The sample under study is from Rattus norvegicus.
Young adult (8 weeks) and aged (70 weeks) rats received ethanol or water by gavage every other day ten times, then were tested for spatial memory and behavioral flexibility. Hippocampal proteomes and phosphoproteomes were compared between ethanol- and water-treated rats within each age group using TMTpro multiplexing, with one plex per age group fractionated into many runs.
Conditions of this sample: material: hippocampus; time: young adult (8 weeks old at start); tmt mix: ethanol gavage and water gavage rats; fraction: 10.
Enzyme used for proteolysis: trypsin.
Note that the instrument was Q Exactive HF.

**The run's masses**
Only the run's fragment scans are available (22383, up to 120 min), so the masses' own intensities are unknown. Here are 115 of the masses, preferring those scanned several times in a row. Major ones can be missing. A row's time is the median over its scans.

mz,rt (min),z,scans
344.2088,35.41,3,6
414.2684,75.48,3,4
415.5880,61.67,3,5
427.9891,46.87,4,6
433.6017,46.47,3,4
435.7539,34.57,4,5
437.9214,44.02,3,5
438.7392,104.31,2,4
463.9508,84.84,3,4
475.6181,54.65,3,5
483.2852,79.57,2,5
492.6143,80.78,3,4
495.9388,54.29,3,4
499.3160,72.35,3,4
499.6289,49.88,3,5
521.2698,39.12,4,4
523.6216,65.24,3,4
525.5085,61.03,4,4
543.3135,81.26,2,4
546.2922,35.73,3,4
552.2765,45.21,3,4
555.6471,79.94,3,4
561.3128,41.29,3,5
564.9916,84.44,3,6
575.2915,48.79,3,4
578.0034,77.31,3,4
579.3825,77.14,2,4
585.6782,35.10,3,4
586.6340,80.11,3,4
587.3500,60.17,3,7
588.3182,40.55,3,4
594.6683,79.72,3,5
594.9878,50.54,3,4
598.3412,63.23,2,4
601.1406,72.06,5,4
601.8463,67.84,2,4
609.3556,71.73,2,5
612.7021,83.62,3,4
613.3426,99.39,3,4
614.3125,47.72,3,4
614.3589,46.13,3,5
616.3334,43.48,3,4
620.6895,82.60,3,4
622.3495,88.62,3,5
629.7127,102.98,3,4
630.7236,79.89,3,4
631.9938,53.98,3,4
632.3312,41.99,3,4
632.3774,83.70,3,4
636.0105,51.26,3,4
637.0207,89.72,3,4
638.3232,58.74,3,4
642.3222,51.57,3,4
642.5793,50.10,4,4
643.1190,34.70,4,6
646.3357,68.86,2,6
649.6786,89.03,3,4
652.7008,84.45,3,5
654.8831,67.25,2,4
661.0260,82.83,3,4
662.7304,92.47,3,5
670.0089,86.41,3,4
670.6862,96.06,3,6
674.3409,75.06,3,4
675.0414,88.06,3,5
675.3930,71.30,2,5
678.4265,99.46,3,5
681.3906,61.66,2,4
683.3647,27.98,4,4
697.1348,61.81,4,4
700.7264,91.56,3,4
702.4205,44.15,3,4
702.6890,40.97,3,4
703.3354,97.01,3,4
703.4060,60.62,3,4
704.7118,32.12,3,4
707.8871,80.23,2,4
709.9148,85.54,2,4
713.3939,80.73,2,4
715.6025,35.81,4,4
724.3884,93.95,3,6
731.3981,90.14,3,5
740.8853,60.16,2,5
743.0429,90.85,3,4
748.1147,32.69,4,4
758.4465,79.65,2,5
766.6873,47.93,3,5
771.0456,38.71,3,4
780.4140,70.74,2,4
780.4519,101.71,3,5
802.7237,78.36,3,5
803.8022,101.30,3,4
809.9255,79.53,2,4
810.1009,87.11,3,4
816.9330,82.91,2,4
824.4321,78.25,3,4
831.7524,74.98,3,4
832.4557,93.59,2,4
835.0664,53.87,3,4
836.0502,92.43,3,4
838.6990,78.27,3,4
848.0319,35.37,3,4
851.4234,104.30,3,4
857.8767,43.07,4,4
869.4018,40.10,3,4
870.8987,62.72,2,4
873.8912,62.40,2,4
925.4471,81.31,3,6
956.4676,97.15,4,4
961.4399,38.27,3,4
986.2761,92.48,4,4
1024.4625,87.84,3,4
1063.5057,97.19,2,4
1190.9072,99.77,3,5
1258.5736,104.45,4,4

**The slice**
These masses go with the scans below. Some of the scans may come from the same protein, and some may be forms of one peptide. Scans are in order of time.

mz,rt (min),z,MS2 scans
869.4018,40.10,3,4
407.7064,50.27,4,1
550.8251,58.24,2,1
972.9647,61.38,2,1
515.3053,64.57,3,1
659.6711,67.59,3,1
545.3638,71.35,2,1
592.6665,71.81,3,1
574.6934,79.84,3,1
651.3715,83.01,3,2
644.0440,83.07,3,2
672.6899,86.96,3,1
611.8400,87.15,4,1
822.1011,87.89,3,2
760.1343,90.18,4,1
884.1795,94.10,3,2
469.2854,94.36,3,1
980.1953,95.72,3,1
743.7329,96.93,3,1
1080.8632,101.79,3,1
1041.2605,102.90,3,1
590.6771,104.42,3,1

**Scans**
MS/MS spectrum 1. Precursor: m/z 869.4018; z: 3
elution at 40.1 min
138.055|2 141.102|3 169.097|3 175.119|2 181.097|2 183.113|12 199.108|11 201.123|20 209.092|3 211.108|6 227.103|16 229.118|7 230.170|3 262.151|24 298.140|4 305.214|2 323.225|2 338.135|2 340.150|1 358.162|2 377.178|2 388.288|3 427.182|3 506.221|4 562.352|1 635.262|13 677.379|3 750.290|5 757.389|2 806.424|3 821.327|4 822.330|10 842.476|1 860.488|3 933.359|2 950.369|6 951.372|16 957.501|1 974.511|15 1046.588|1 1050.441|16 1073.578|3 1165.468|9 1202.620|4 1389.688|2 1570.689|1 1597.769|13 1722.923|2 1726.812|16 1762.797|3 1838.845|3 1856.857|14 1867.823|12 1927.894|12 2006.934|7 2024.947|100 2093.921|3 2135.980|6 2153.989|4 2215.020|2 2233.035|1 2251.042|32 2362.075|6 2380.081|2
What it could be:
- EVEPEPAEEK[TMTpro]DVEADEEDSR (firm)
From: Eukaryotic translation initiation factor 2 subunit 2 (Eif2s2, A6KI11)
Fragment assignments: 175.119 (y1), 201.123 (a2), 211.108 (b2-H2O), 229.118 (b2), 262.151 (y2), 305.214 (whole tag), 340.150 (b3-H2O), 358.162 (b3), 377.178 (y3), 506.221 (y4), 635.262 (y5), 750.290 (y6), 821.327 (y7), 950.369 (y8)

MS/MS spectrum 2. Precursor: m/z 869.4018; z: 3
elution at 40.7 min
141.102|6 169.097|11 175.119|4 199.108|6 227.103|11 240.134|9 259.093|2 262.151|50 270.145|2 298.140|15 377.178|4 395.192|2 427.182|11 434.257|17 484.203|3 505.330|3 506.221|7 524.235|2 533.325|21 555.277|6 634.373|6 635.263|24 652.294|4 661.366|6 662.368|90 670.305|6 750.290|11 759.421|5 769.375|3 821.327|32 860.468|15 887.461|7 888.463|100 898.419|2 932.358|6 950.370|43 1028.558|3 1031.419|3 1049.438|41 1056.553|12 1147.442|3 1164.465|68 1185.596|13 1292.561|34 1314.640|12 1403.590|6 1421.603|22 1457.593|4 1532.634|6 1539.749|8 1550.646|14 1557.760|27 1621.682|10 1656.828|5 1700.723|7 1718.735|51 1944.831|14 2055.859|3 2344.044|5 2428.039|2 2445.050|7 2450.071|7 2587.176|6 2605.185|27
Same precursor as scan 1. Recurring here: scan 1's y1, y2, y3, y4, y5, y6, y7 and y8.
What it could be:
- EVEPEPAEEK[TMTpro]DVEADEEDSR (firm)
From: Eukaryotic translation initiation factor 2 subunit 2 (Eif2s2, A6KI11)
Fragment assignments: 175.119 (y1), 262.151 (y2), 298.140 (int EPA), 377.178 (y3), 395.192 (int PEPA), 427.182 (int EPAE), 506.221 (y4), 524.235 (int PEPAE), 635.263 (y5), 750.290 (y6), 821.327 (y7), 932.358 (y8-H2O), 950.370 (y8), 1031.419 (y9-H2O), 1049.438 (y9), 1147.442 (y10-NH3), 1164.465 (y10), 1539.749 (b11-H2O), 1557.760 (b11), 1656.828 (b12)

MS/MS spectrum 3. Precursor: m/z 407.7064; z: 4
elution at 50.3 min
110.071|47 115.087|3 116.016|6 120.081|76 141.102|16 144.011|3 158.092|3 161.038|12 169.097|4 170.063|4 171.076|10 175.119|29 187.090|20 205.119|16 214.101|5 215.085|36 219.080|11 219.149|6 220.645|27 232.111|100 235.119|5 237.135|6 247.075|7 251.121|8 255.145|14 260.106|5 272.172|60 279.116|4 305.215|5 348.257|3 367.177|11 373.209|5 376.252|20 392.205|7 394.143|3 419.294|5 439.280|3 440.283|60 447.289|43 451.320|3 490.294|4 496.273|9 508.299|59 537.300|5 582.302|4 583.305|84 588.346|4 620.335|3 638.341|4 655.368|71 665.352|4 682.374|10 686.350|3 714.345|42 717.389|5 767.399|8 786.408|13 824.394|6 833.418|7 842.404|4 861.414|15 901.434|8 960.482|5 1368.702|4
What it could be:
- [TMTpro]-C[Carbamidomethyl]VYDMFVHPR (firm)
From: Histone-lysine N-methyltransferase SETD7 (Setd7, A0A8I6A0F7)
Fragment assignments: 110.071 (imm H), 120.081 (imm F), 158.092 (y1-NH3), 175.119 (y1), 205.119 (y3 2+), 255.145 (y2-NH3), 272.172 (y2), 305.215 (whole tag), 392.205 (y3-NH3), 394.143 (int DMF), 508.299 (y4), 638.341 (y5-NH3), 655.368 (y5), 786.408 (y6), 824.394 (b4-H2O), 842.404 (b4), 901.434 (y7)

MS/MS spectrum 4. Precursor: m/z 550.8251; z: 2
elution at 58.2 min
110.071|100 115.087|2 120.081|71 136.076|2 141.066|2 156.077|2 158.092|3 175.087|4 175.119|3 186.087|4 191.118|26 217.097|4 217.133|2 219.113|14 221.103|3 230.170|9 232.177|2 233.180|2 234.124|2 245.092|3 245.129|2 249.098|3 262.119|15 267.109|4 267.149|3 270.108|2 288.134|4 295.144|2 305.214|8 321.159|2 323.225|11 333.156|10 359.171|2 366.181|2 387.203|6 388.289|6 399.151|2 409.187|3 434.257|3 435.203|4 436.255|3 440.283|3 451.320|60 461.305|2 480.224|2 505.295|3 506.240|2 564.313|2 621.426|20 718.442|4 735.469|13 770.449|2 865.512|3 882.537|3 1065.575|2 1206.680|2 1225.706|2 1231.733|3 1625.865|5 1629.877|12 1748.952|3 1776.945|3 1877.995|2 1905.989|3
What it could be:
- AFFNAVK[TMTpro] (good)
From: Calcium-dependent secretion activator 1 (Cadps, Q62717)
Fragment assignments: 120.081 (imm F), 158.092 (int NA-CO), 186.087 (int NA), 191.118 (a2), 219.113 (b2), 234.124 (int FN-CO), 262.119 (int FN), 267.149 (int FF-CO), 295.144 (int FF), 305.214 (whole tag), 333.156 (int FNA), 366.181 (b3), 409.187 (int FFN), 451.320 (y1), 480.224 (b4), 621.426 (y3), 718.442 (y4-NH3), 735.469 (y4), 865.512 (y5-NH3), 882.537 (y5)

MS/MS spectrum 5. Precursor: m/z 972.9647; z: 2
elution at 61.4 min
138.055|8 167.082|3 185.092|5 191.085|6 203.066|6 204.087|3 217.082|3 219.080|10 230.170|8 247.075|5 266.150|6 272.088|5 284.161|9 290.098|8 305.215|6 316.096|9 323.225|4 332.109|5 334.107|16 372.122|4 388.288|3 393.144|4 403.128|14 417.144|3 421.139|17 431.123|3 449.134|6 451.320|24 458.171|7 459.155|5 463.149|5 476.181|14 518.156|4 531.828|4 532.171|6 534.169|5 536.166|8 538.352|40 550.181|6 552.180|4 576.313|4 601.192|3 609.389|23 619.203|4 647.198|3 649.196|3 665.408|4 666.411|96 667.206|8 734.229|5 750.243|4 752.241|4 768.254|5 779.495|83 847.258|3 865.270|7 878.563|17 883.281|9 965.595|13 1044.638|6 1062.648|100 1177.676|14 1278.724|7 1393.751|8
What it could be:
- MSDSMDTDPSVLGASK[TMTpro] (firm)
From: Ras-related protein Rab-3B (Rab3b, Q63941)
Fragment assignments: 167.082 (int PS-H2O), 185.092 (int PS), 191.085 (a2), 203.066 (int SD), 217.082 (int DT), 219.080 (b2), 247.075 (int MD), 266.150 (int PSV-H2O), 272.088 (int SDS-H2O), 284.161 (int PSV), 290.098 (int SDS), 305.215 (whole tag), 316.096 (b3-H2O), 332.109 (int DTD), 334.107 (b3), 393.144 (a4), 403.128 (b4-H2O), 421.139 (b4), 449.134 (int DSMD), 451.320 (y1), 463.149 (int MDTD), 531.828 (y8 2+), 534.169 (b5-H2O), 538.352 (y2), 552.180 (b5), 609.389 (y3), 649.196 (b6-H2O), 666.411 (y4), 667.206 (b6), 750.243 (b7-H2O), 768.254 (b7), 779.495 (y5), 865.270 (b8-H2O), 878.563 (y6), 883.281 (b8), 965.595 (y7), 1044.638 (y8-H2O), 1062.648 (y8), 1177.676 (y9), 1278.724 (y10), 1393.751 (y11)

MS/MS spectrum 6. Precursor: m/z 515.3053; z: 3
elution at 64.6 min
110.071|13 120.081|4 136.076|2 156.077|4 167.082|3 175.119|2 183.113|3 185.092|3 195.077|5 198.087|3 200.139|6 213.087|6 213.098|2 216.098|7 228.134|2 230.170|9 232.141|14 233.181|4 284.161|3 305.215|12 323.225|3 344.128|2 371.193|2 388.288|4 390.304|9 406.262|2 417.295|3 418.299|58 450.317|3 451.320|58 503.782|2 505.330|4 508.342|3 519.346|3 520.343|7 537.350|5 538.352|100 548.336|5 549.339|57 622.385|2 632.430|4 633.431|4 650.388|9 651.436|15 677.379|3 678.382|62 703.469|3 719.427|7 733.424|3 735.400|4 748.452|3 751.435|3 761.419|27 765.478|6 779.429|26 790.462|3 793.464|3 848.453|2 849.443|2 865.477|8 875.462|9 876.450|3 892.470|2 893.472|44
What it could be:
- [TMTpro]-LMETNLSK[TMTpro] (firm)
From: Nuclear receptor interacting protein 3 (Nrip3, D4A2K5)
Fragment assignments: 198.087 (int TN-H2O), 200.139 (int NL-CO), 216.098 (int TN), 228.134 (int NL), 305.215 (whole tag), 390.304 (a1), 418.299 (b1), 451.320 (y1), 520.343 (y2-H2O), 538.352 (y2), 549.339 (b2), 633.431 (y3-H2O), 650.388 (a3), 651.436 (y3), 678.382 (b3), 748.452 (y4-NH3), 751.435 (a4), 761.419 (b4-H2O), 765.478 (y4), 779.429 (b4), 865.477 (a5), 875.462 (b5-H2O), 876.450 (b5-NH3), 893.472 (b5)

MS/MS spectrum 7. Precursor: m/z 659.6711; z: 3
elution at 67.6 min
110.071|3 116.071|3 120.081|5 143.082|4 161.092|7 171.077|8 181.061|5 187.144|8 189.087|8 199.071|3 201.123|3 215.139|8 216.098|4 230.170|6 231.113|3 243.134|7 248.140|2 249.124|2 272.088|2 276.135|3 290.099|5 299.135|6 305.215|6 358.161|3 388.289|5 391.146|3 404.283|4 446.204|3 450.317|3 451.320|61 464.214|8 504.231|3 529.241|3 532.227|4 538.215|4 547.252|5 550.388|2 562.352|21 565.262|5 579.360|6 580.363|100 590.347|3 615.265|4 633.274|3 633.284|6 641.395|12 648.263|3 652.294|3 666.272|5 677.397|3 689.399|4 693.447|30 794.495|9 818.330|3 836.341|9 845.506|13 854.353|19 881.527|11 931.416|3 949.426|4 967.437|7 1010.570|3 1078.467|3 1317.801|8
What it could be:
- TSQFTSSDLESTLEK[TMTpro] (firm)
From: Leucine-rich PPR motif-containing protein, mitochondrial (Lrpprc, Q5SGE0)
Fragment assignments: 120.081 (imm F), 161.092 (a2), 171.077 (b2-H2O), 187.144 (int TL-CO), 189.087 (b2), 215.139 (int TL), 216.098 (int SQ), 231.113 (int FT-H2O), 243.134 (int LE), 248.140 (int QF-CO), 249.124 (int FT), 272.088 (int SSD-H2O), 276.135 (int QF), 290.099 (int SSD), 299.135 (b3-H2O), 305.215 (whole tag), 358.161 (int DLE), 391.146 (int TSSD), 446.204 (b4-H2O), 451.320 (y1), 464.214 (b4), 547.252 (b5-H2O), 562.352 (y2-H2O), 565.262 (b5), 580.363 (y2), 652.294 (b6), 693.447 (y3), 794.495 (y4), 836.341 (b8-H2O), 854.353 (b8), 881.527 (y5), 949.426 (b9-H2O), 967.437 (b9), 1010.570 (y6), 1078.467 (b10-H2O)

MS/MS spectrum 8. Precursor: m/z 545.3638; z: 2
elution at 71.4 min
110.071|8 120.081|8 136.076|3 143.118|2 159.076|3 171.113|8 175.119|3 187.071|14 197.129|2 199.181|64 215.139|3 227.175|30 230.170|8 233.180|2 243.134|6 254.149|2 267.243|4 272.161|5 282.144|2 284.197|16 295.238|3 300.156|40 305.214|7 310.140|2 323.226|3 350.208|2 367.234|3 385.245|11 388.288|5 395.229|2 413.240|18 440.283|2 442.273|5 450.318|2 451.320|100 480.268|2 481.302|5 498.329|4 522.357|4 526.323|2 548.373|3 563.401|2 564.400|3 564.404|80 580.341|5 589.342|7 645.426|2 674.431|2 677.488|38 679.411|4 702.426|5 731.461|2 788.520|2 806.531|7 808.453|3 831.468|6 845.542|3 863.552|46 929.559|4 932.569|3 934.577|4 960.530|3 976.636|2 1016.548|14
What it could be:
- IIGELLK[TMTpro] (fair)
- LLGELLK[TMTpro] (speculative)
Mass alone cannot separate the I and L versions.
From: T-complex protein 1 subunit zeta (Cct6a, F7ELS2) (or a close relative)
Fragment assignments (top candidate): 143.118 (int IG-CO), 159.076 (int GE-CO), 171.113 (int IG), 187.071 (int GE), 199.181 (a2), 215.139 (int EL-CO), 227.175 (b2), 243.134 (int EL), 282.144 (int IGE-H2O), 284.197 (b3), 300.156 (int IGE), 305.214 (whole tag), 385.245 (a4), 395.229 (b4-H2O), 413.240 (b4), 451.320 (y1), 498.329 (a5), 526.323 (b5), 564.404 (y2), 677.488 (y3), 788.520 (y4-H2O), 806.531 (y4), 845.542 (y5-H2O), 863.552 (y5), 976.636 (y6)

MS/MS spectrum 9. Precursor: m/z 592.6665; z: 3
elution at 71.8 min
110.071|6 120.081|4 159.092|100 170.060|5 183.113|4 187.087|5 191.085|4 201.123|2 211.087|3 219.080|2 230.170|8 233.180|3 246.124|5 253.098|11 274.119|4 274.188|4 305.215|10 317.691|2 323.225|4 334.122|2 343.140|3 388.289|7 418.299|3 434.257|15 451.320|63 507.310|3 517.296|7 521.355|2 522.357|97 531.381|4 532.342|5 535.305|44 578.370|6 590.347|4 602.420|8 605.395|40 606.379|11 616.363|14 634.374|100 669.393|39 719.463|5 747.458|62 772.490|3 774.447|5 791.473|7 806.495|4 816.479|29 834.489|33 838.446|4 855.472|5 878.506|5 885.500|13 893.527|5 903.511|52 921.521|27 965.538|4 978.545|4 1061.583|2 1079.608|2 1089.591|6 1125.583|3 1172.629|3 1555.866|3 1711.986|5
What it could be:
- [TMTpro]-ETVLSSWM[Oxidation]AK[TMTpro] (firm)
From: Calcium-dependent secretion activator 1 (Cadps, Q62717)
Fragment assignments: 159.092 (imm W), 183.113 (int TV-H2O), 191.085 (int M[Oxidation]A-CO), 201.123 (int TV), 219.080 (int M[Oxidation]A), 246.124 (int SW-CO), 274.119 (int SW), 305.215 (whole tag), 334.122 (int WM[Oxidation]), 434.257 (b1), 451.320 (y1), 507.310 (a2), 517.296 (b2-H2O), 522.357 (y2), 535.305 (b2), 605.395 (y3-CH4SO), 606.379 (a3), 616.363 (b3-H2O), 634.374 (b3), 669.393 (y3), 719.463 (a4), 747.458 (b4), 791.473 (y4-CH4SO), 806.495 (a5), 816.479 (b5-H2O), 834.489 (b5), 838.446 (y4-NH3), 855.472 (y4), 878.506 (y5-CH4SO), 893.527 (a6), 903.511 (b6-H2O), 921.521 (b6), 965.538 (y6-CH4SO), 1089.591 (b7-H2O)

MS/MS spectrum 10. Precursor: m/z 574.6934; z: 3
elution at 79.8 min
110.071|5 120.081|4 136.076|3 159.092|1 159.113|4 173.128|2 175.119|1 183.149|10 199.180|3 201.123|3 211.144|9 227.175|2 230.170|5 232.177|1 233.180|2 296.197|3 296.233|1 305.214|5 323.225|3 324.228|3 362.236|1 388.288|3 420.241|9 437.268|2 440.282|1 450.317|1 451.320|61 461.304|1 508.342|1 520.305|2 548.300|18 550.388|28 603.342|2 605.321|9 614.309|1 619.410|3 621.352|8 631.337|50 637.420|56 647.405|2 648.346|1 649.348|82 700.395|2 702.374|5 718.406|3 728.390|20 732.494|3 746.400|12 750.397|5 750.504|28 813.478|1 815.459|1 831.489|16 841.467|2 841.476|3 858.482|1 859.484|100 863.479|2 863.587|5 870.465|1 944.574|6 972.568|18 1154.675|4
What it could be:
- [TMTpro]-DQTPLILSVK[TMTpro] (firm)
From: KIAA1549 homolog (Kiaa1549, D3Z9D0)
Fragment assignments: 173.128 (int LS-CO), 183.149 (int PL-CO), 199.180 (int LI-CO), 201.123 (int LS), 211.144 (int PL), 227.175 (int LI), 305.214 (whole tag), 324.228 (int PLI), 420.241 (b1), 451.320 (y1), 520.305 (a2), 548.300 (b2), 550.388 (y2), 619.410 (y3-H2O), 621.352 (a3), 631.337 (b3-H2O), 637.420 (y3), 649.348 (b3), 718.406 (a4), 728.390 (b4-H2O), 732.494 (y4-H2O), 746.400 (b4), 750.504 (y4), 831.489 (a5), 841.476 (b5-H2O), 859.484 (b5), 863.587 (y5), 944.574 (a6), 972.568 (b6), 1154.675 (b8-H2O)

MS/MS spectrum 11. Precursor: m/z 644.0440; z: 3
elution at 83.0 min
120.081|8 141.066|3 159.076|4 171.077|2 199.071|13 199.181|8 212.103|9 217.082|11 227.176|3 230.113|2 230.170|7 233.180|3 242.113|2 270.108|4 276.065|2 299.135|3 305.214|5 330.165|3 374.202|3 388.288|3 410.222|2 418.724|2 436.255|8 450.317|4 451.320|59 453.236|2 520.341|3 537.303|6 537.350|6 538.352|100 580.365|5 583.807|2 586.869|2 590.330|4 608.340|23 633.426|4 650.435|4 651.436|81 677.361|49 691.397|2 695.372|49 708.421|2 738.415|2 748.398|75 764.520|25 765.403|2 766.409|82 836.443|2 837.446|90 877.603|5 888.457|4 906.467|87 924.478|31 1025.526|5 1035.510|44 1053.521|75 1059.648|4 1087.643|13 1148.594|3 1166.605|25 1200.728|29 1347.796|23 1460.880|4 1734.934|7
What it could be:
- [TMTpro]-MTASAASELILSK[TMTpro] (firm)
From: Calcium-dependent secretion activator 1 (Cadps, Q62717)
Fragment assignments: 141.066 (int AS-H2O), 159.076 (int AS), 199.071 (int SE-H2O), 199.181 (int LI-CO), 212.103 (int ASA-H2O), 217.082 (int SE), 227.176 (int LI), 230.113 (int ASA), 305.214 (whole tag), 330.165 (int SEL), 436.255 (b1), 451.320 (y1), 520.341 (y2-H2O), 537.303 (b2), 538.352 (y2), 590.330 (b3-H2O), 608.340 (b3), 633.426 (y3-H2O), 651.436 (y3), 677.361 (b4-H2O), 695.372 (b4), 738.415 (a5), 748.398 (b5-H2O), 764.520 (y4), 766.409 (b5), 837.446 (b6), 877.603 (y5), 906.467 (b7-H2O), 924.478 (b7), 1025.526 (a8), 1035.510 (b8-H2O), 1053.521 (b8), 1148.594 (b9-H2O), 1166.605 (b9)

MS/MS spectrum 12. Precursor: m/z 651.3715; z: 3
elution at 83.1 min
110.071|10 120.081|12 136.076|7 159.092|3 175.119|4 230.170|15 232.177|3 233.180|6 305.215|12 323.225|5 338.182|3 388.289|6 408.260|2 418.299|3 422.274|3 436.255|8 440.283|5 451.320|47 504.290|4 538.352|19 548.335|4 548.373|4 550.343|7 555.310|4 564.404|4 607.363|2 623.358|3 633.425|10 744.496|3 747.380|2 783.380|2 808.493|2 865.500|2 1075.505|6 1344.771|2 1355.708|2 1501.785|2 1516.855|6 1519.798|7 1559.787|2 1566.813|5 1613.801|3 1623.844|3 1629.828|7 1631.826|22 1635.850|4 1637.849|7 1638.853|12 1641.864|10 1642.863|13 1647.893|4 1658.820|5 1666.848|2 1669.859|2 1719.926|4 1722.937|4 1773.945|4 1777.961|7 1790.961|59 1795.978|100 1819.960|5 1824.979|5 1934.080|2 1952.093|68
What it could be:
- [TMTpro]-MTASAASELILSK[TMTpro] + a sodium ion in place of a proton (+21.982 Da) (site open) (speculative)
From: Calcium-dependent secretion activator 1 (Cadps, Q62717), if the peptide is right
Fragment assignments: 305.215 (whole tag), 408.260 (a1), 436.255 (b1), 451.320 (y1), 538.352 (y2), 633.425 (y3-H2O), 1075.505 (b8), 1344.771 (y10), 1501.785 (b12), 1516.855 (y12), 1952.093 (p)

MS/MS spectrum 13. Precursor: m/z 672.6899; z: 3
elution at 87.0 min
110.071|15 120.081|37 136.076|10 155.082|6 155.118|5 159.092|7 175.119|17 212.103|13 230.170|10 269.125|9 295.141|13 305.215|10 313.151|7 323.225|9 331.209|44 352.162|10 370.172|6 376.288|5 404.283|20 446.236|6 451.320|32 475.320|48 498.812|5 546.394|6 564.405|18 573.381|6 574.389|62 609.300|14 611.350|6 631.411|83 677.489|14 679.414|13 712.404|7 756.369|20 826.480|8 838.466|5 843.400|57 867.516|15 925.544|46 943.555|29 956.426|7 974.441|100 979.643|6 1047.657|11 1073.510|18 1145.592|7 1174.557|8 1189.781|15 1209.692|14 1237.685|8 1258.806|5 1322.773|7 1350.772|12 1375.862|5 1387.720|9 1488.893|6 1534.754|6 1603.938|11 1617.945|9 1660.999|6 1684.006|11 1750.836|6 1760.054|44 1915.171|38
What it could be:
- [TMTpro]-VAVGPNTVMSFYN[Deamidated]GVR (firm)
From: Histone-lysine N-methyltransferase SETD7 (Setd7, A0A8I6A0F7)
Fragment assignments: 120.081 (imm F), 136.076 (imm Y), 155.082 (int GP), 175.119 (y1), 212.103 (int PN), 269.125 (int GPN), 295.141 (int PNT-H2O), 305.215 (whole tag), 313.151 (int PNT), 331.209 (y3), 370.172 (y6-NH3 2+), 376.288 (a1), 404.283 (b1), 446.236 (y4), 475.320 (b2), 546.394 (a3), 574.389 (b3), 609.300 (y5), 631.411 (b4), 756.369 (y6), 843.400 (y7), 925.544 (b7-H2O), 943.555 (b7), 956.426 (y8-H2O), 974.441 (y8), 1073.510 (y9), 1174.557 (y10)

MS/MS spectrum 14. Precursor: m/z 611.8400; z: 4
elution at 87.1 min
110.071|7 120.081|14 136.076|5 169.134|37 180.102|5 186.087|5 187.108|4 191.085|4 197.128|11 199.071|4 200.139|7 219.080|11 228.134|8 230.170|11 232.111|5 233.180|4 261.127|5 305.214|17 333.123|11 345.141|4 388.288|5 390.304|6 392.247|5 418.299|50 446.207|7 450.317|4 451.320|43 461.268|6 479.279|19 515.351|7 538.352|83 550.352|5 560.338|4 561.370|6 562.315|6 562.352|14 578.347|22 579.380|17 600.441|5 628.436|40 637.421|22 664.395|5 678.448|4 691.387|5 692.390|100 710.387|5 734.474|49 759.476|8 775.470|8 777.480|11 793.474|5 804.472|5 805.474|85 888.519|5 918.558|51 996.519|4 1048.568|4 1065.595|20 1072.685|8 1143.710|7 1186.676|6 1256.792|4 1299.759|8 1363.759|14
What it could be:
- [TMTpro]-SSVNLLM[Oxidation]ANLESMPVSK[TMTpro] (firm)
From: Calcium-dependent secretion activator 1 (Cadps, Q62717)
Fragment assignments: 169.134 (int PV-CO), 186.087 (int AN), 187.108 (int SV), 191.085 (int M[Oxidation]A-CO), 197.128 (int PV), 200.139 (int NL-CO), 219.080 (int M[Oxidation]A), 228.134 (int NL), 261.127 (int LM[Oxidation]), 305.214 (whole tag), 333.123 (int M[Oxidation]AN), 392.247 (b1), 446.207 (int LM[Oxidation]AN), 451.320 (y1), 461.268 (b2-H2O), 479.279 (b2), 538.352 (y2), 550.352 (a3), 560.338 (b3-H2O), 578.347 (b3), 637.421 (y3), 664.395 (a4), 692.390 (b4), 734.474 (y4), 777.480 (a5), 805.474 (b5), 918.558 (b6), 1048.568 (b7-NH3), 1065.595 (b7), 1186.676 (b9-CH4SO), 1299.759 (b10-CH4SO), 1363.759 (b10)

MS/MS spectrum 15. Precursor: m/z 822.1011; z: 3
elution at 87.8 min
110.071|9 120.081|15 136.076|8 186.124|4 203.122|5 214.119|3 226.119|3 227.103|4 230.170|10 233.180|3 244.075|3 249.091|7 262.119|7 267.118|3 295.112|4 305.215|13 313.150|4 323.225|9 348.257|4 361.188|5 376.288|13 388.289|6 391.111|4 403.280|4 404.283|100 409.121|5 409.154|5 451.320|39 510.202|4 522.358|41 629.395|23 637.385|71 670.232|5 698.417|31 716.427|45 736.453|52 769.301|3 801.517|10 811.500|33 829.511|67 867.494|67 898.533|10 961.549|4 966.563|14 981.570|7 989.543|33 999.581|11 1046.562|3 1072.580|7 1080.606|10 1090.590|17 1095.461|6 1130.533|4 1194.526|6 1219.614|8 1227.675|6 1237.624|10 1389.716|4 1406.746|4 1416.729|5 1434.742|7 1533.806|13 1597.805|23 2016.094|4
What it could be:
- [TMTpro]-VPQSIC[Carbamidomethyl]TM[Oxidation]FNVMVDAK[TMTpro] (firm)
From: Calcium-dependent secretion activator 1 (Cadps, Q62717)
Fragment assignments: 120.081 (imm F), 186.124 (int NV-CO), 214.119 (int NV), 226.119 (int PQ), 249.091 (int TM[Oxidation]), 262.119 (int FN), 267.118 (int M[Oxidation]F-CO), 295.112 (int M[Oxidation]F), 305.215 (whole tag), 313.150 (int PQS), 361.188 (int FNV), 376.288 (a1), 391.111 (int C[Carbamidomethyl]TM[Oxidation]-H2O), 404.283 (b1), 409.121 (int C[Carbamidomethyl]TM[Oxidation]), 409.154 (int M[Oxidation]FN), 451.320 (y1), 510.202 (int TM[Oxidation]FN), 522.358 (y2), 629.395 (b3), 637.385 (y3), 698.417 (b4-H2O), 716.427 (b4), 736.453 (y4), 801.517 (a5), 811.500 (b5-H2O), 829.511 (b5), 867.494 (y5), 961.549 (a6), 966.563 (y6), 989.543 (b6), 1072.580 (b7-H2O), 1080.606 (y7), 1090.590 (b7), 1219.614 (b8-H2O), 1227.675 (y8), 1237.624 (b8), 1434.742 (b10-CH4SO), 1533.806 (b11-CH4SO), 1597.805 (b11)

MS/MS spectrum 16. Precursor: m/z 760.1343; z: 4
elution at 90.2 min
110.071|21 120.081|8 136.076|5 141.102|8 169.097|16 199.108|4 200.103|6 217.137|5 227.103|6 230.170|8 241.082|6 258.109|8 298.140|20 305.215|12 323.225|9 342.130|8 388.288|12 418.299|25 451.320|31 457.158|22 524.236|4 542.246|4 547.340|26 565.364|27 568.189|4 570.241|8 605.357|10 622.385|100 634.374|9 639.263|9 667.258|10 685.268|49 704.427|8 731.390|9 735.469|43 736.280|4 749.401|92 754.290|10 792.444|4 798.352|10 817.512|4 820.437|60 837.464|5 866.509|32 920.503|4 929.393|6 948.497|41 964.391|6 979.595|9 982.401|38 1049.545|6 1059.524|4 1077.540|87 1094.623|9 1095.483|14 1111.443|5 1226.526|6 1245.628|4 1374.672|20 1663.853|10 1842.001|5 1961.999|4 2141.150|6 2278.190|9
What it could be:
- [TMTpro]-IESDAQEPAEPEDDLDIMLGNK[TMTpro] (firm)
From: Eukaryotic translation initiation factor 2 subunit 2 (Eif2s2, A6KI11)
Fragment assignments: 141.102 (int PA-CO), 169.097 (int PA), 199.108 (int EP-CO), 200.103 (int AQ), 227.103 (int EP), 258.109 (int QE), 298.140 (int EPA), 305.215 (whole tag), 342.130 (int PED), 418.299 (b1), 451.320 (y1), 457.158 (int PEDD), 524.236 (int PAEPE), 547.340 (b2), 565.364 (y2), 570.241 (int PEDDL), 605.357 (y3-NH3), 622.385 (y3), 634.374 (b3), 639.263 (int PAEPED), 685.268 (int PEDDLD), 731.390 (b4-H2O), 735.469 (y4), 749.401 (b4), 792.444 (a5), 820.437 (b5), 866.509 (y5), 920.503 (a6), 948.497 (b6), 979.595 (y6), 1049.545 (a7), 1059.524 (b7-H2O), 1077.540 (b7), 1094.623 (y7), 1245.628 (b9), 1374.672 (b10), 1663.853 (y12)

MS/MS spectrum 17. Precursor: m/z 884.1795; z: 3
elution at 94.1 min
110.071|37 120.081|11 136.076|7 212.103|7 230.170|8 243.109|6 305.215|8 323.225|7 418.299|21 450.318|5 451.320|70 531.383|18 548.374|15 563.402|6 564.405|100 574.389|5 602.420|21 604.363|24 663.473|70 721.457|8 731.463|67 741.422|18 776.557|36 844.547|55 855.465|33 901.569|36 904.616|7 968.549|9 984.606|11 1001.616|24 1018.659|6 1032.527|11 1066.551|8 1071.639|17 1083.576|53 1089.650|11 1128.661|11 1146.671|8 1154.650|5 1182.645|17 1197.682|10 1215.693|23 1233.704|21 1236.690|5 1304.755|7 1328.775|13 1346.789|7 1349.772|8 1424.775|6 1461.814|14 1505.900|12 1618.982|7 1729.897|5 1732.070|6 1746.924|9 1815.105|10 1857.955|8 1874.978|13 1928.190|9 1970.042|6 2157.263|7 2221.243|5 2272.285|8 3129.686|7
What it could be:
- [TMTpro]-LLAELGTSGSIDGNNQLVIK[TMTpro] (firm)
From: Eukaryotic translation initiation factor 2 subunit 2 (Eif2s2, A6KI11)
Fragment assignments: 243.109 (int NQ), 305.215 (whole tag), 418.299 (b1), 451.320 (y1), 531.383 (b2), 564.405 (y2), 602.420 (b3), 663.473 (y3), 731.463 (b4), 776.557 (y4), 844.547 (b5), 901.569 (b6), 904.616 (y5), 984.606 (b7-H2O), 1018.659 (y6), 1071.639 (b8-H2O), 1089.650 (b8), 1128.661 (b9-H2O), 1146.671 (b9), 1215.693 (b10-H2O), 1233.704 (b10), 1304.755 (y9), 1328.775 (b11-H2O), 1346.789 (b11), 1461.814 (b12), 1729.897 (b15-NH3), 1746.924 (b15), 1857.955 (b16-NH3), 1874.978 (b16), 1970.042 (b17-H2O)

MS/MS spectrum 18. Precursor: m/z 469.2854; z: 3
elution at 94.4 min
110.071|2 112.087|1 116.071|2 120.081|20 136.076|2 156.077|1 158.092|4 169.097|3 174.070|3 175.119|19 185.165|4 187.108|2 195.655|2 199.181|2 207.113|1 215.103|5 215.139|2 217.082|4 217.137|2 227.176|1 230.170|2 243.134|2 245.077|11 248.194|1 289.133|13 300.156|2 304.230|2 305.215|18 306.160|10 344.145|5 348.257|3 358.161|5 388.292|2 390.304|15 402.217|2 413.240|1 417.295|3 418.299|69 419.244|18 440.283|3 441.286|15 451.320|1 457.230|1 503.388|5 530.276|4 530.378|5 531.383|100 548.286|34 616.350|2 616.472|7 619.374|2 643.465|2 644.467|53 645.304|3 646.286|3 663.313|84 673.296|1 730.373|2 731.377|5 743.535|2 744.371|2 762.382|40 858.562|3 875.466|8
What it could be:
- [TMTpro]-ILLVDEIMR (firm)
From: T-complex protein 1 subunit zeta (Cct6a, F7ELS2)
Fragment assignments: 112.087 (imm R-NH3), 158.092 (y1-NH3), 175.119 (y1), 187.108 (int VD-CO), 199.181 (int LL-CO), 215.103 (int VD), 215.139 (int EI-CO), 217.082 (int DE-CO), 227.176 (int LL), 243.134 (int EI), 245.077 (int DE), 289.133 (y2-NH3), 305.215 (whole tag), 306.160 (y2), 344.145 (int VDE), 358.161 (int DEI), 390.304 (a1), 402.217 (y3-NH3), 418.299 (b1), 419.244 (y3), 457.230 (int LVDE), 503.388 (a2), 530.276 (y4-H2O), 531.383 (b2), 548.286 (y4), 616.472 (a3), 644.467 (b3), 645.304 (y5-H2O), 646.286 (y5-NH3), 663.313 (y5), 743.535 (b4), 744.371 (y6-H2O), 762.382 (y6), 858.562 (b5), 875.466 (y7)

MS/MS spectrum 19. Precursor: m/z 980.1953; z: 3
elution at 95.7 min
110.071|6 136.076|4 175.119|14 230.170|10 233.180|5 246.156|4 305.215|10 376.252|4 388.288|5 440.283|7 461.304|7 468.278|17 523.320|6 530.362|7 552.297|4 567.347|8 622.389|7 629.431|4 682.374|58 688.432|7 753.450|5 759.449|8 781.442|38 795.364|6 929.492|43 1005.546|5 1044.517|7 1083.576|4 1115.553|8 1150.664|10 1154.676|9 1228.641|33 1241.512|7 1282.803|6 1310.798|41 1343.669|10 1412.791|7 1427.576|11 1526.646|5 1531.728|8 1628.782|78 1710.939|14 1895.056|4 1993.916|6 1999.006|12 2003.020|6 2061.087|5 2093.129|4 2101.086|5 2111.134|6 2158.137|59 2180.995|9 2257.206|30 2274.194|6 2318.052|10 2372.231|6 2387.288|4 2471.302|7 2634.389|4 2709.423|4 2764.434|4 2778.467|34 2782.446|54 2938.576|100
What it could be:
- [TMTpro]-YVDVPK[TMTpro]PGMDLADTYIMFVR (firm)
From: a variant or close relative of Calcium-dependent secretion activator 1 (Cadps, Q62717)
Fragment assignments: 136.076 (imm Y), 175.119 (y1), 305.215 (whole tag), 440.283 (a1), 468.278 (b1), 530.362 (int PK[TMTpro]), 552.297 (y4), 567.347 (b2), 629.431 (int VPK[TMTpro]), 682.374 (b3), 753.450 (a4), 781.442 (b4), 929.492 (y7), 1005.546 (b13 2+), 1044.517 (y8), 1115.553 (y9), 1228.641 (y10), 1282.803 (a6), 1310.798 (b6), 1343.669 (y11), 1531.728 (y13), 1628.782 (y14), 1710.939 (b10), 1895.056 (b12), 2061.087 (y15), 2093.129 (b14-H2O), 2111.134 (b14), 2158.137 (y16), 2257.206 (y17), 2274.194 (b15), 2372.231 (y18), 2387.288 (b16), 2471.302 (y19), 2938.576 (p)

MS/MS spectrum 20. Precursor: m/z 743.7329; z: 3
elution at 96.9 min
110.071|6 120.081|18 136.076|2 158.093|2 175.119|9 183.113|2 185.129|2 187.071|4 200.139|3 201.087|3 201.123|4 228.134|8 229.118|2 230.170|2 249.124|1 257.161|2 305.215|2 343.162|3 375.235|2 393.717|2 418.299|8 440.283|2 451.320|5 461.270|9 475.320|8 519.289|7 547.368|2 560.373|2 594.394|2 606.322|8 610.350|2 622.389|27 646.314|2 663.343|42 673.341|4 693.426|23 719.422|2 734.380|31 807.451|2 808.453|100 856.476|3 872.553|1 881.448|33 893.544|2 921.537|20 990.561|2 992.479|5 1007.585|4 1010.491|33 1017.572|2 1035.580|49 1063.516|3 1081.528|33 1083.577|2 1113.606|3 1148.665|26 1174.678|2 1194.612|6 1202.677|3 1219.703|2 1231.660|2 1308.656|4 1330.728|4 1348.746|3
What it could be:
- [TMTpro]-LGFADLNLAEFAGSGSTVR (firm)
From: Estrogen-induced osteoclastogenesis regulator 1 (Eeig1, M0RAC2)
Fragment assignments: 120.081 (imm F), 158.093 (y1-NH3), 175.119 (y1), 183.113 (int TV-H2O), 185.129 (int LA), 187.071 (int AD), 200.139 (int LN-CO), 201.087 (int AE), 201.123 (int TV), 228.134 (int LN), 229.118 (int DL), 257.161 (y2-NH3), 305.215 (whole tag), 343.162 (int DLN), 375.235 (y3), 418.299 (b1), 475.320 (b2), 519.289 (y5), 594.394 (a3), 606.322 (y6), 622.389 (b3), 646.314 (y7-NH3), 663.343 (y7), 693.426 (b4), 734.380 (y8), 808.453 (b5), 881.448 (y9), 893.544 (a6), 921.537 (b6), 992.479 (y10-H2O), 1007.585 (a7), 1010.491 (y10), 1017.572 (b7-H2O), 1035.580 (b7), 1063.516 (y11-H2O), 1081.528 (y11), 1148.665 (b8), 1194.612 (y12), 1202.677 (b9-NH3), 1219.703 (b9), 1308.656 (y13), 1330.728 (b10-H2O), 1348.746 (b10)

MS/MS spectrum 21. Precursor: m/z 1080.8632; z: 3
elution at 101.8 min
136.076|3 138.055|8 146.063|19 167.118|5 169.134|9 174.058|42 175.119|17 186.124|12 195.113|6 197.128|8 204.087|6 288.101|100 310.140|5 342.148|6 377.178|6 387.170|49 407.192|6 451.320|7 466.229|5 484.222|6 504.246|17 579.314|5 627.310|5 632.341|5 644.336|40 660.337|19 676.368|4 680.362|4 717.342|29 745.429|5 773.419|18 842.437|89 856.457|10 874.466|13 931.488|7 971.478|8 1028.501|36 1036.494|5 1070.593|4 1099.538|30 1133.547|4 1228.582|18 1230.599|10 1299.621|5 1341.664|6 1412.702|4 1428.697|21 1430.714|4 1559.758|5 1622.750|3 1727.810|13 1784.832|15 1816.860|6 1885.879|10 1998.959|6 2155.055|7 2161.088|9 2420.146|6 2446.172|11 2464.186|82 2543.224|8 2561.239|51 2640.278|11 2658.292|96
What it could be:
- [Acetyl]-MNVPVPPPPDGVLTGPSDSLEAGEPTPGLSDR (firm)
From: Biogenesis of lysosome-related organelles complex 1 subunit 6 (Bloc1s6, Q4V8A6)
Fragment assignments: 146.063 (a1), 167.118 (int PP-CO), 169.134 (int VP-CO), 174.058 (b1), 175.119 (y1), 195.113 (int PP), 197.128 (int VP), 288.101 (b2), 310.140 (int PPD), 377.178 (y3), 387.170 (b3), 407.192 (int PPPD), 466.229 (int PPDGV), 484.222 (b4), 504.246 (int PPPPD), 579.314 (int PPDGVL), 627.310 (y6-NH3), 644.336 (y6), 842.437 (y8), 971.478 (y9), 1028.501 (y10), 1099.538 (y11), 1228.582 (y12), 1341.664 (y13), 1428.697 (y14), 1727.810 (y17), 1784.832 (y18), 1885.879 (y19), 1998.959 (y20), 2155.055 (y22), 2446.172 (y25-H2O), 2464.186 (y25), 2543.224 (y26-H2O), 2561.239 (y26), 2640.278 (y27-H2O), 2658.292 (y27)

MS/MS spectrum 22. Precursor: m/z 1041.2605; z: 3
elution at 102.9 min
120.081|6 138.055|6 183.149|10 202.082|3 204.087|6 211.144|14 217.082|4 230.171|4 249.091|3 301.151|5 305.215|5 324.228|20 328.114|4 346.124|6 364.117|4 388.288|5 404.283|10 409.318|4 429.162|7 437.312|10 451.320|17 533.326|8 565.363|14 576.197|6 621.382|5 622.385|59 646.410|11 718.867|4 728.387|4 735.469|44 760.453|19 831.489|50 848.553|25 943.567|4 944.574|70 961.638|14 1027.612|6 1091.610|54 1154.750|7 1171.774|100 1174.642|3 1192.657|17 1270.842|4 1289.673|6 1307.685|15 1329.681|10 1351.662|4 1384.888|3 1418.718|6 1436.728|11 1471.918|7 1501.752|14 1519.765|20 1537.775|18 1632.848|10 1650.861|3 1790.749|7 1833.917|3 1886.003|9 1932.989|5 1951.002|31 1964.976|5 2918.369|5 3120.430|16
What it could be:
- [TMTpro]-VELNALM[Oxidation]TDETISNVPILILGNK[TMTpro] (firm)
From: small monomeric GTPase (Sar1a, A0A8I5ZTV6)
Fragment assignments: 183.149 (int PI-CO), 202.082 (int SN), 211.144 (int PI), 217.082 (int TD), 249.091 (int M[Oxidation]T), 301.151 (int SNV), 305.215 (whole tag), 324.228 (int PIL), 328.114 (int TDE-H2O), 346.124 (int TDE), 364.117 (int M[Oxidation]TD), 404.283 (b1), 437.312 (int PILI), 451.320 (y1), 533.326 (b2), 565.363 (y2), 622.385 (y3), 646.410 (b3), 735.469 (y4), 760.453 (b4), 831.489 (b5), 848.553 (y5), 944.574 (b6), 961.638 (y6), 1027.612 (b7-CH4SO), 1091.610 (b7), 1154.750 (y8-NH3), 1171.774 (y8), 1174.642 (b8-H2O), 1192.657 (b8), 1270.842 (y9), 1289.673 (b9-H2O), 1307.685 (b9), 1384.888 (y10), 1418.718 (b10-H2O), 1436.728 (b10), 1471.918 (y11), 1519.765 (b11-H2O), 1537.775 (b11), 1632.848 (b12-H2O), 1650.861 (b12), 1833.917 (b14-H2O), 1932.989 (b15-H2O), 1951.002 (b15)

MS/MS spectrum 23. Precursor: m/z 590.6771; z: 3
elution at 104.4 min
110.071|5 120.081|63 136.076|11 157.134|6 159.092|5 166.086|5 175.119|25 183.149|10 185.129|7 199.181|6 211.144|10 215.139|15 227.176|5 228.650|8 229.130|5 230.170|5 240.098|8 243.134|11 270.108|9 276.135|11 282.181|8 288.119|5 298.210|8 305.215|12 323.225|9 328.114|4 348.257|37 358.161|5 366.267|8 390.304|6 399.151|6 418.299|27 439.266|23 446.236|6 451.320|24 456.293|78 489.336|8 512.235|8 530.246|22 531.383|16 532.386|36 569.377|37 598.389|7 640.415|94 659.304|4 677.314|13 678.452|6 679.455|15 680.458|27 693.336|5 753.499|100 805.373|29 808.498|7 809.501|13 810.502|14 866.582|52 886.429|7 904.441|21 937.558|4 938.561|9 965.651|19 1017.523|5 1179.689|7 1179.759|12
What it could be:
- LEDTAFQVLLALPLAR (firm)
From: Leucine-rich PPR motif-containing protein, mitochondrial (Lrpprc, Q5SGE0)
Fragment assignments: 120.081 (imm F), 157.134 (int LA-CO), 175.119 (y1), 183.149 (int LP-CO), 185.129 (int LA), 199.181 (int LL-CO), 211.144 (int LP), 215.139 (a2), 227.176 (int LL), 228.650 (y4 2+), 229.130 (y2-NH3), 243.134 (b2), 270.108 (int DTA-H2O), 276.135 (int FQ), 282.181 (int ALP), 288.119 (int DTA), 298.210 (int LLA), 358.161 (b3), 439.266 (y4-NH3), 456.293 (y4), 512.235 (b5-H2O), 530.246 (b5), 569.377 (y5), 640.415 (y6), 659.304 (b6-H2O), 677.314 (b6), 753.499 (y7), 805.373 (b7), 866.582 (y8), 886.429 (b8-H2O), 904.441 (b8), 965.651 (y9), 1017.523 (b9)

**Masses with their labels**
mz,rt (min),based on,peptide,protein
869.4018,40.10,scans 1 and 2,EVEPEPAEEK[TMTpro]DVEADEEDSR,Eif2s2
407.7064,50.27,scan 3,[TMTpro]-C[Carbamidomethyl]VYDMFVHPR,Setd7
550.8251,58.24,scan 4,AFFNAVK[TMTpro],Cadps
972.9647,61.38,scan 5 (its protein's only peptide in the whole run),MSDSMDTDPSVLGASK[TMTpro],Rab3b (rests on one peptide)
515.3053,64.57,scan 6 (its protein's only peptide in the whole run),[TMTpro]-LMETNLSK[TMTpro],Nrip3 (rests on one peptide)
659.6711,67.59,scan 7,TSQFTSSDLESTLEK[TMTpro],Lrpprc
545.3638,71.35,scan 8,IIGELLK[TMTpro] (I or L uncertain),Cct6a (or a close relative)
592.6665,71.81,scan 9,[TMTpro]-ETVLSSWM[Oxidation]AK[TMTpro],Cadps
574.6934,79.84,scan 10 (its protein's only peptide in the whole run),[TMTpro]-DQTPLILSVK[TMTpro],KIAA1549 homolog (D3Z9D0) (rests on one peptide)
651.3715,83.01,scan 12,[TMTpro]-MTASAASELILSK[TMTpro] with a sodium ion in place of a proton (+21.982 Da) (unlocalised) (only a guess),"Cadps, if the peptide is right"
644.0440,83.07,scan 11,[TMTpro]-MTASAASELILSK[TMTpro],Cadps
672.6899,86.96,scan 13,[TMTpro]-VAVGPNTVMSFYN[Deamidated]GVR,Setd7
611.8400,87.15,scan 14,[TMTpro]-SSVNLLM[Oxidation]ANLESMPVSK[TMTpro],Cadps
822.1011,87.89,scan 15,[TMTpro]-VPQSIC[Carbamidomethyl]TM[Oxidation]FNVMVDAK[TMTpro],Cadps
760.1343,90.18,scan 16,[TMTpro]-IESDAQEPAEPEDDLDIMLGNK[TMTpro],Eif2s2
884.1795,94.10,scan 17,[TMTpro]-LLAELGTSGSIDGNNQLVIK[TMTpro],Eif2s2
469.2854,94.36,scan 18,[TMTpro]-ILLVDEIMR,Cct6a
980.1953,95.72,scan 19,[TMTpro]-YVDVPK[TMTpro]PGMDLADTYIMFVR,a variant or close relative of Cadps
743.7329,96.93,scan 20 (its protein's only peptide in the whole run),[TMTpro]-LGFADLNLAEFAGSGSTVR,Eeig1 (rests on one peptide)
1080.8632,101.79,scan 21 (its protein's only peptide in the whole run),[Acetyl]-MNVPVPPPPDGVLTGPSDSLEAGEPTPGLSDR,Bloc1s6 (rests on one peptide)
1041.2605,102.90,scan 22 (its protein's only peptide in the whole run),[TMTpro]-VELNALM[Oxidation]TDETISNVPILILGNK[TMTpro],Sar1a (rests on one peptide)
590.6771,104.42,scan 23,LEDTAFQVLLALPLAR,Lrpprc

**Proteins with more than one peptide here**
- Scans 1, 2, 16 and 17: 3 peptides of Eukaryotic translation initiation factor 2 subunit 2 (Eif2s2, A6KI11). These scans cover residues 43-62, 103-124 and 240-259 of its 333 residues.
- Scans 3 and 13: 2 peptides of Histone-lysine N-methyltransferase SETD7 (Setd7, A0A8I6A0F7). These scans cover residues 235-250 and 304-313 of its 367 residues.
- Scans 4, 9, 11, 14, 15 and 19: 6 peptides of Calcium-dependent secretion activator 1 (Cadps, Q62717) or of its close relatives. Scan 12 may belong here too.
- Scans 7 and 23: 2 peptides of Leucine-rich PPR motif-containing protein, mitochondrial (Lrpprc, Q5SGE0). These scans cover residues 349-364 and 655-669 of its 1392 residues.
- Scans 8 and 18: 2 peptides of T-complex protein 1 subunit zeta (Cct6a, F7ELS2). These scans cover residues 98-104 and 547-555 of its 563 residues. 1 of the peptides could also come from a close relative.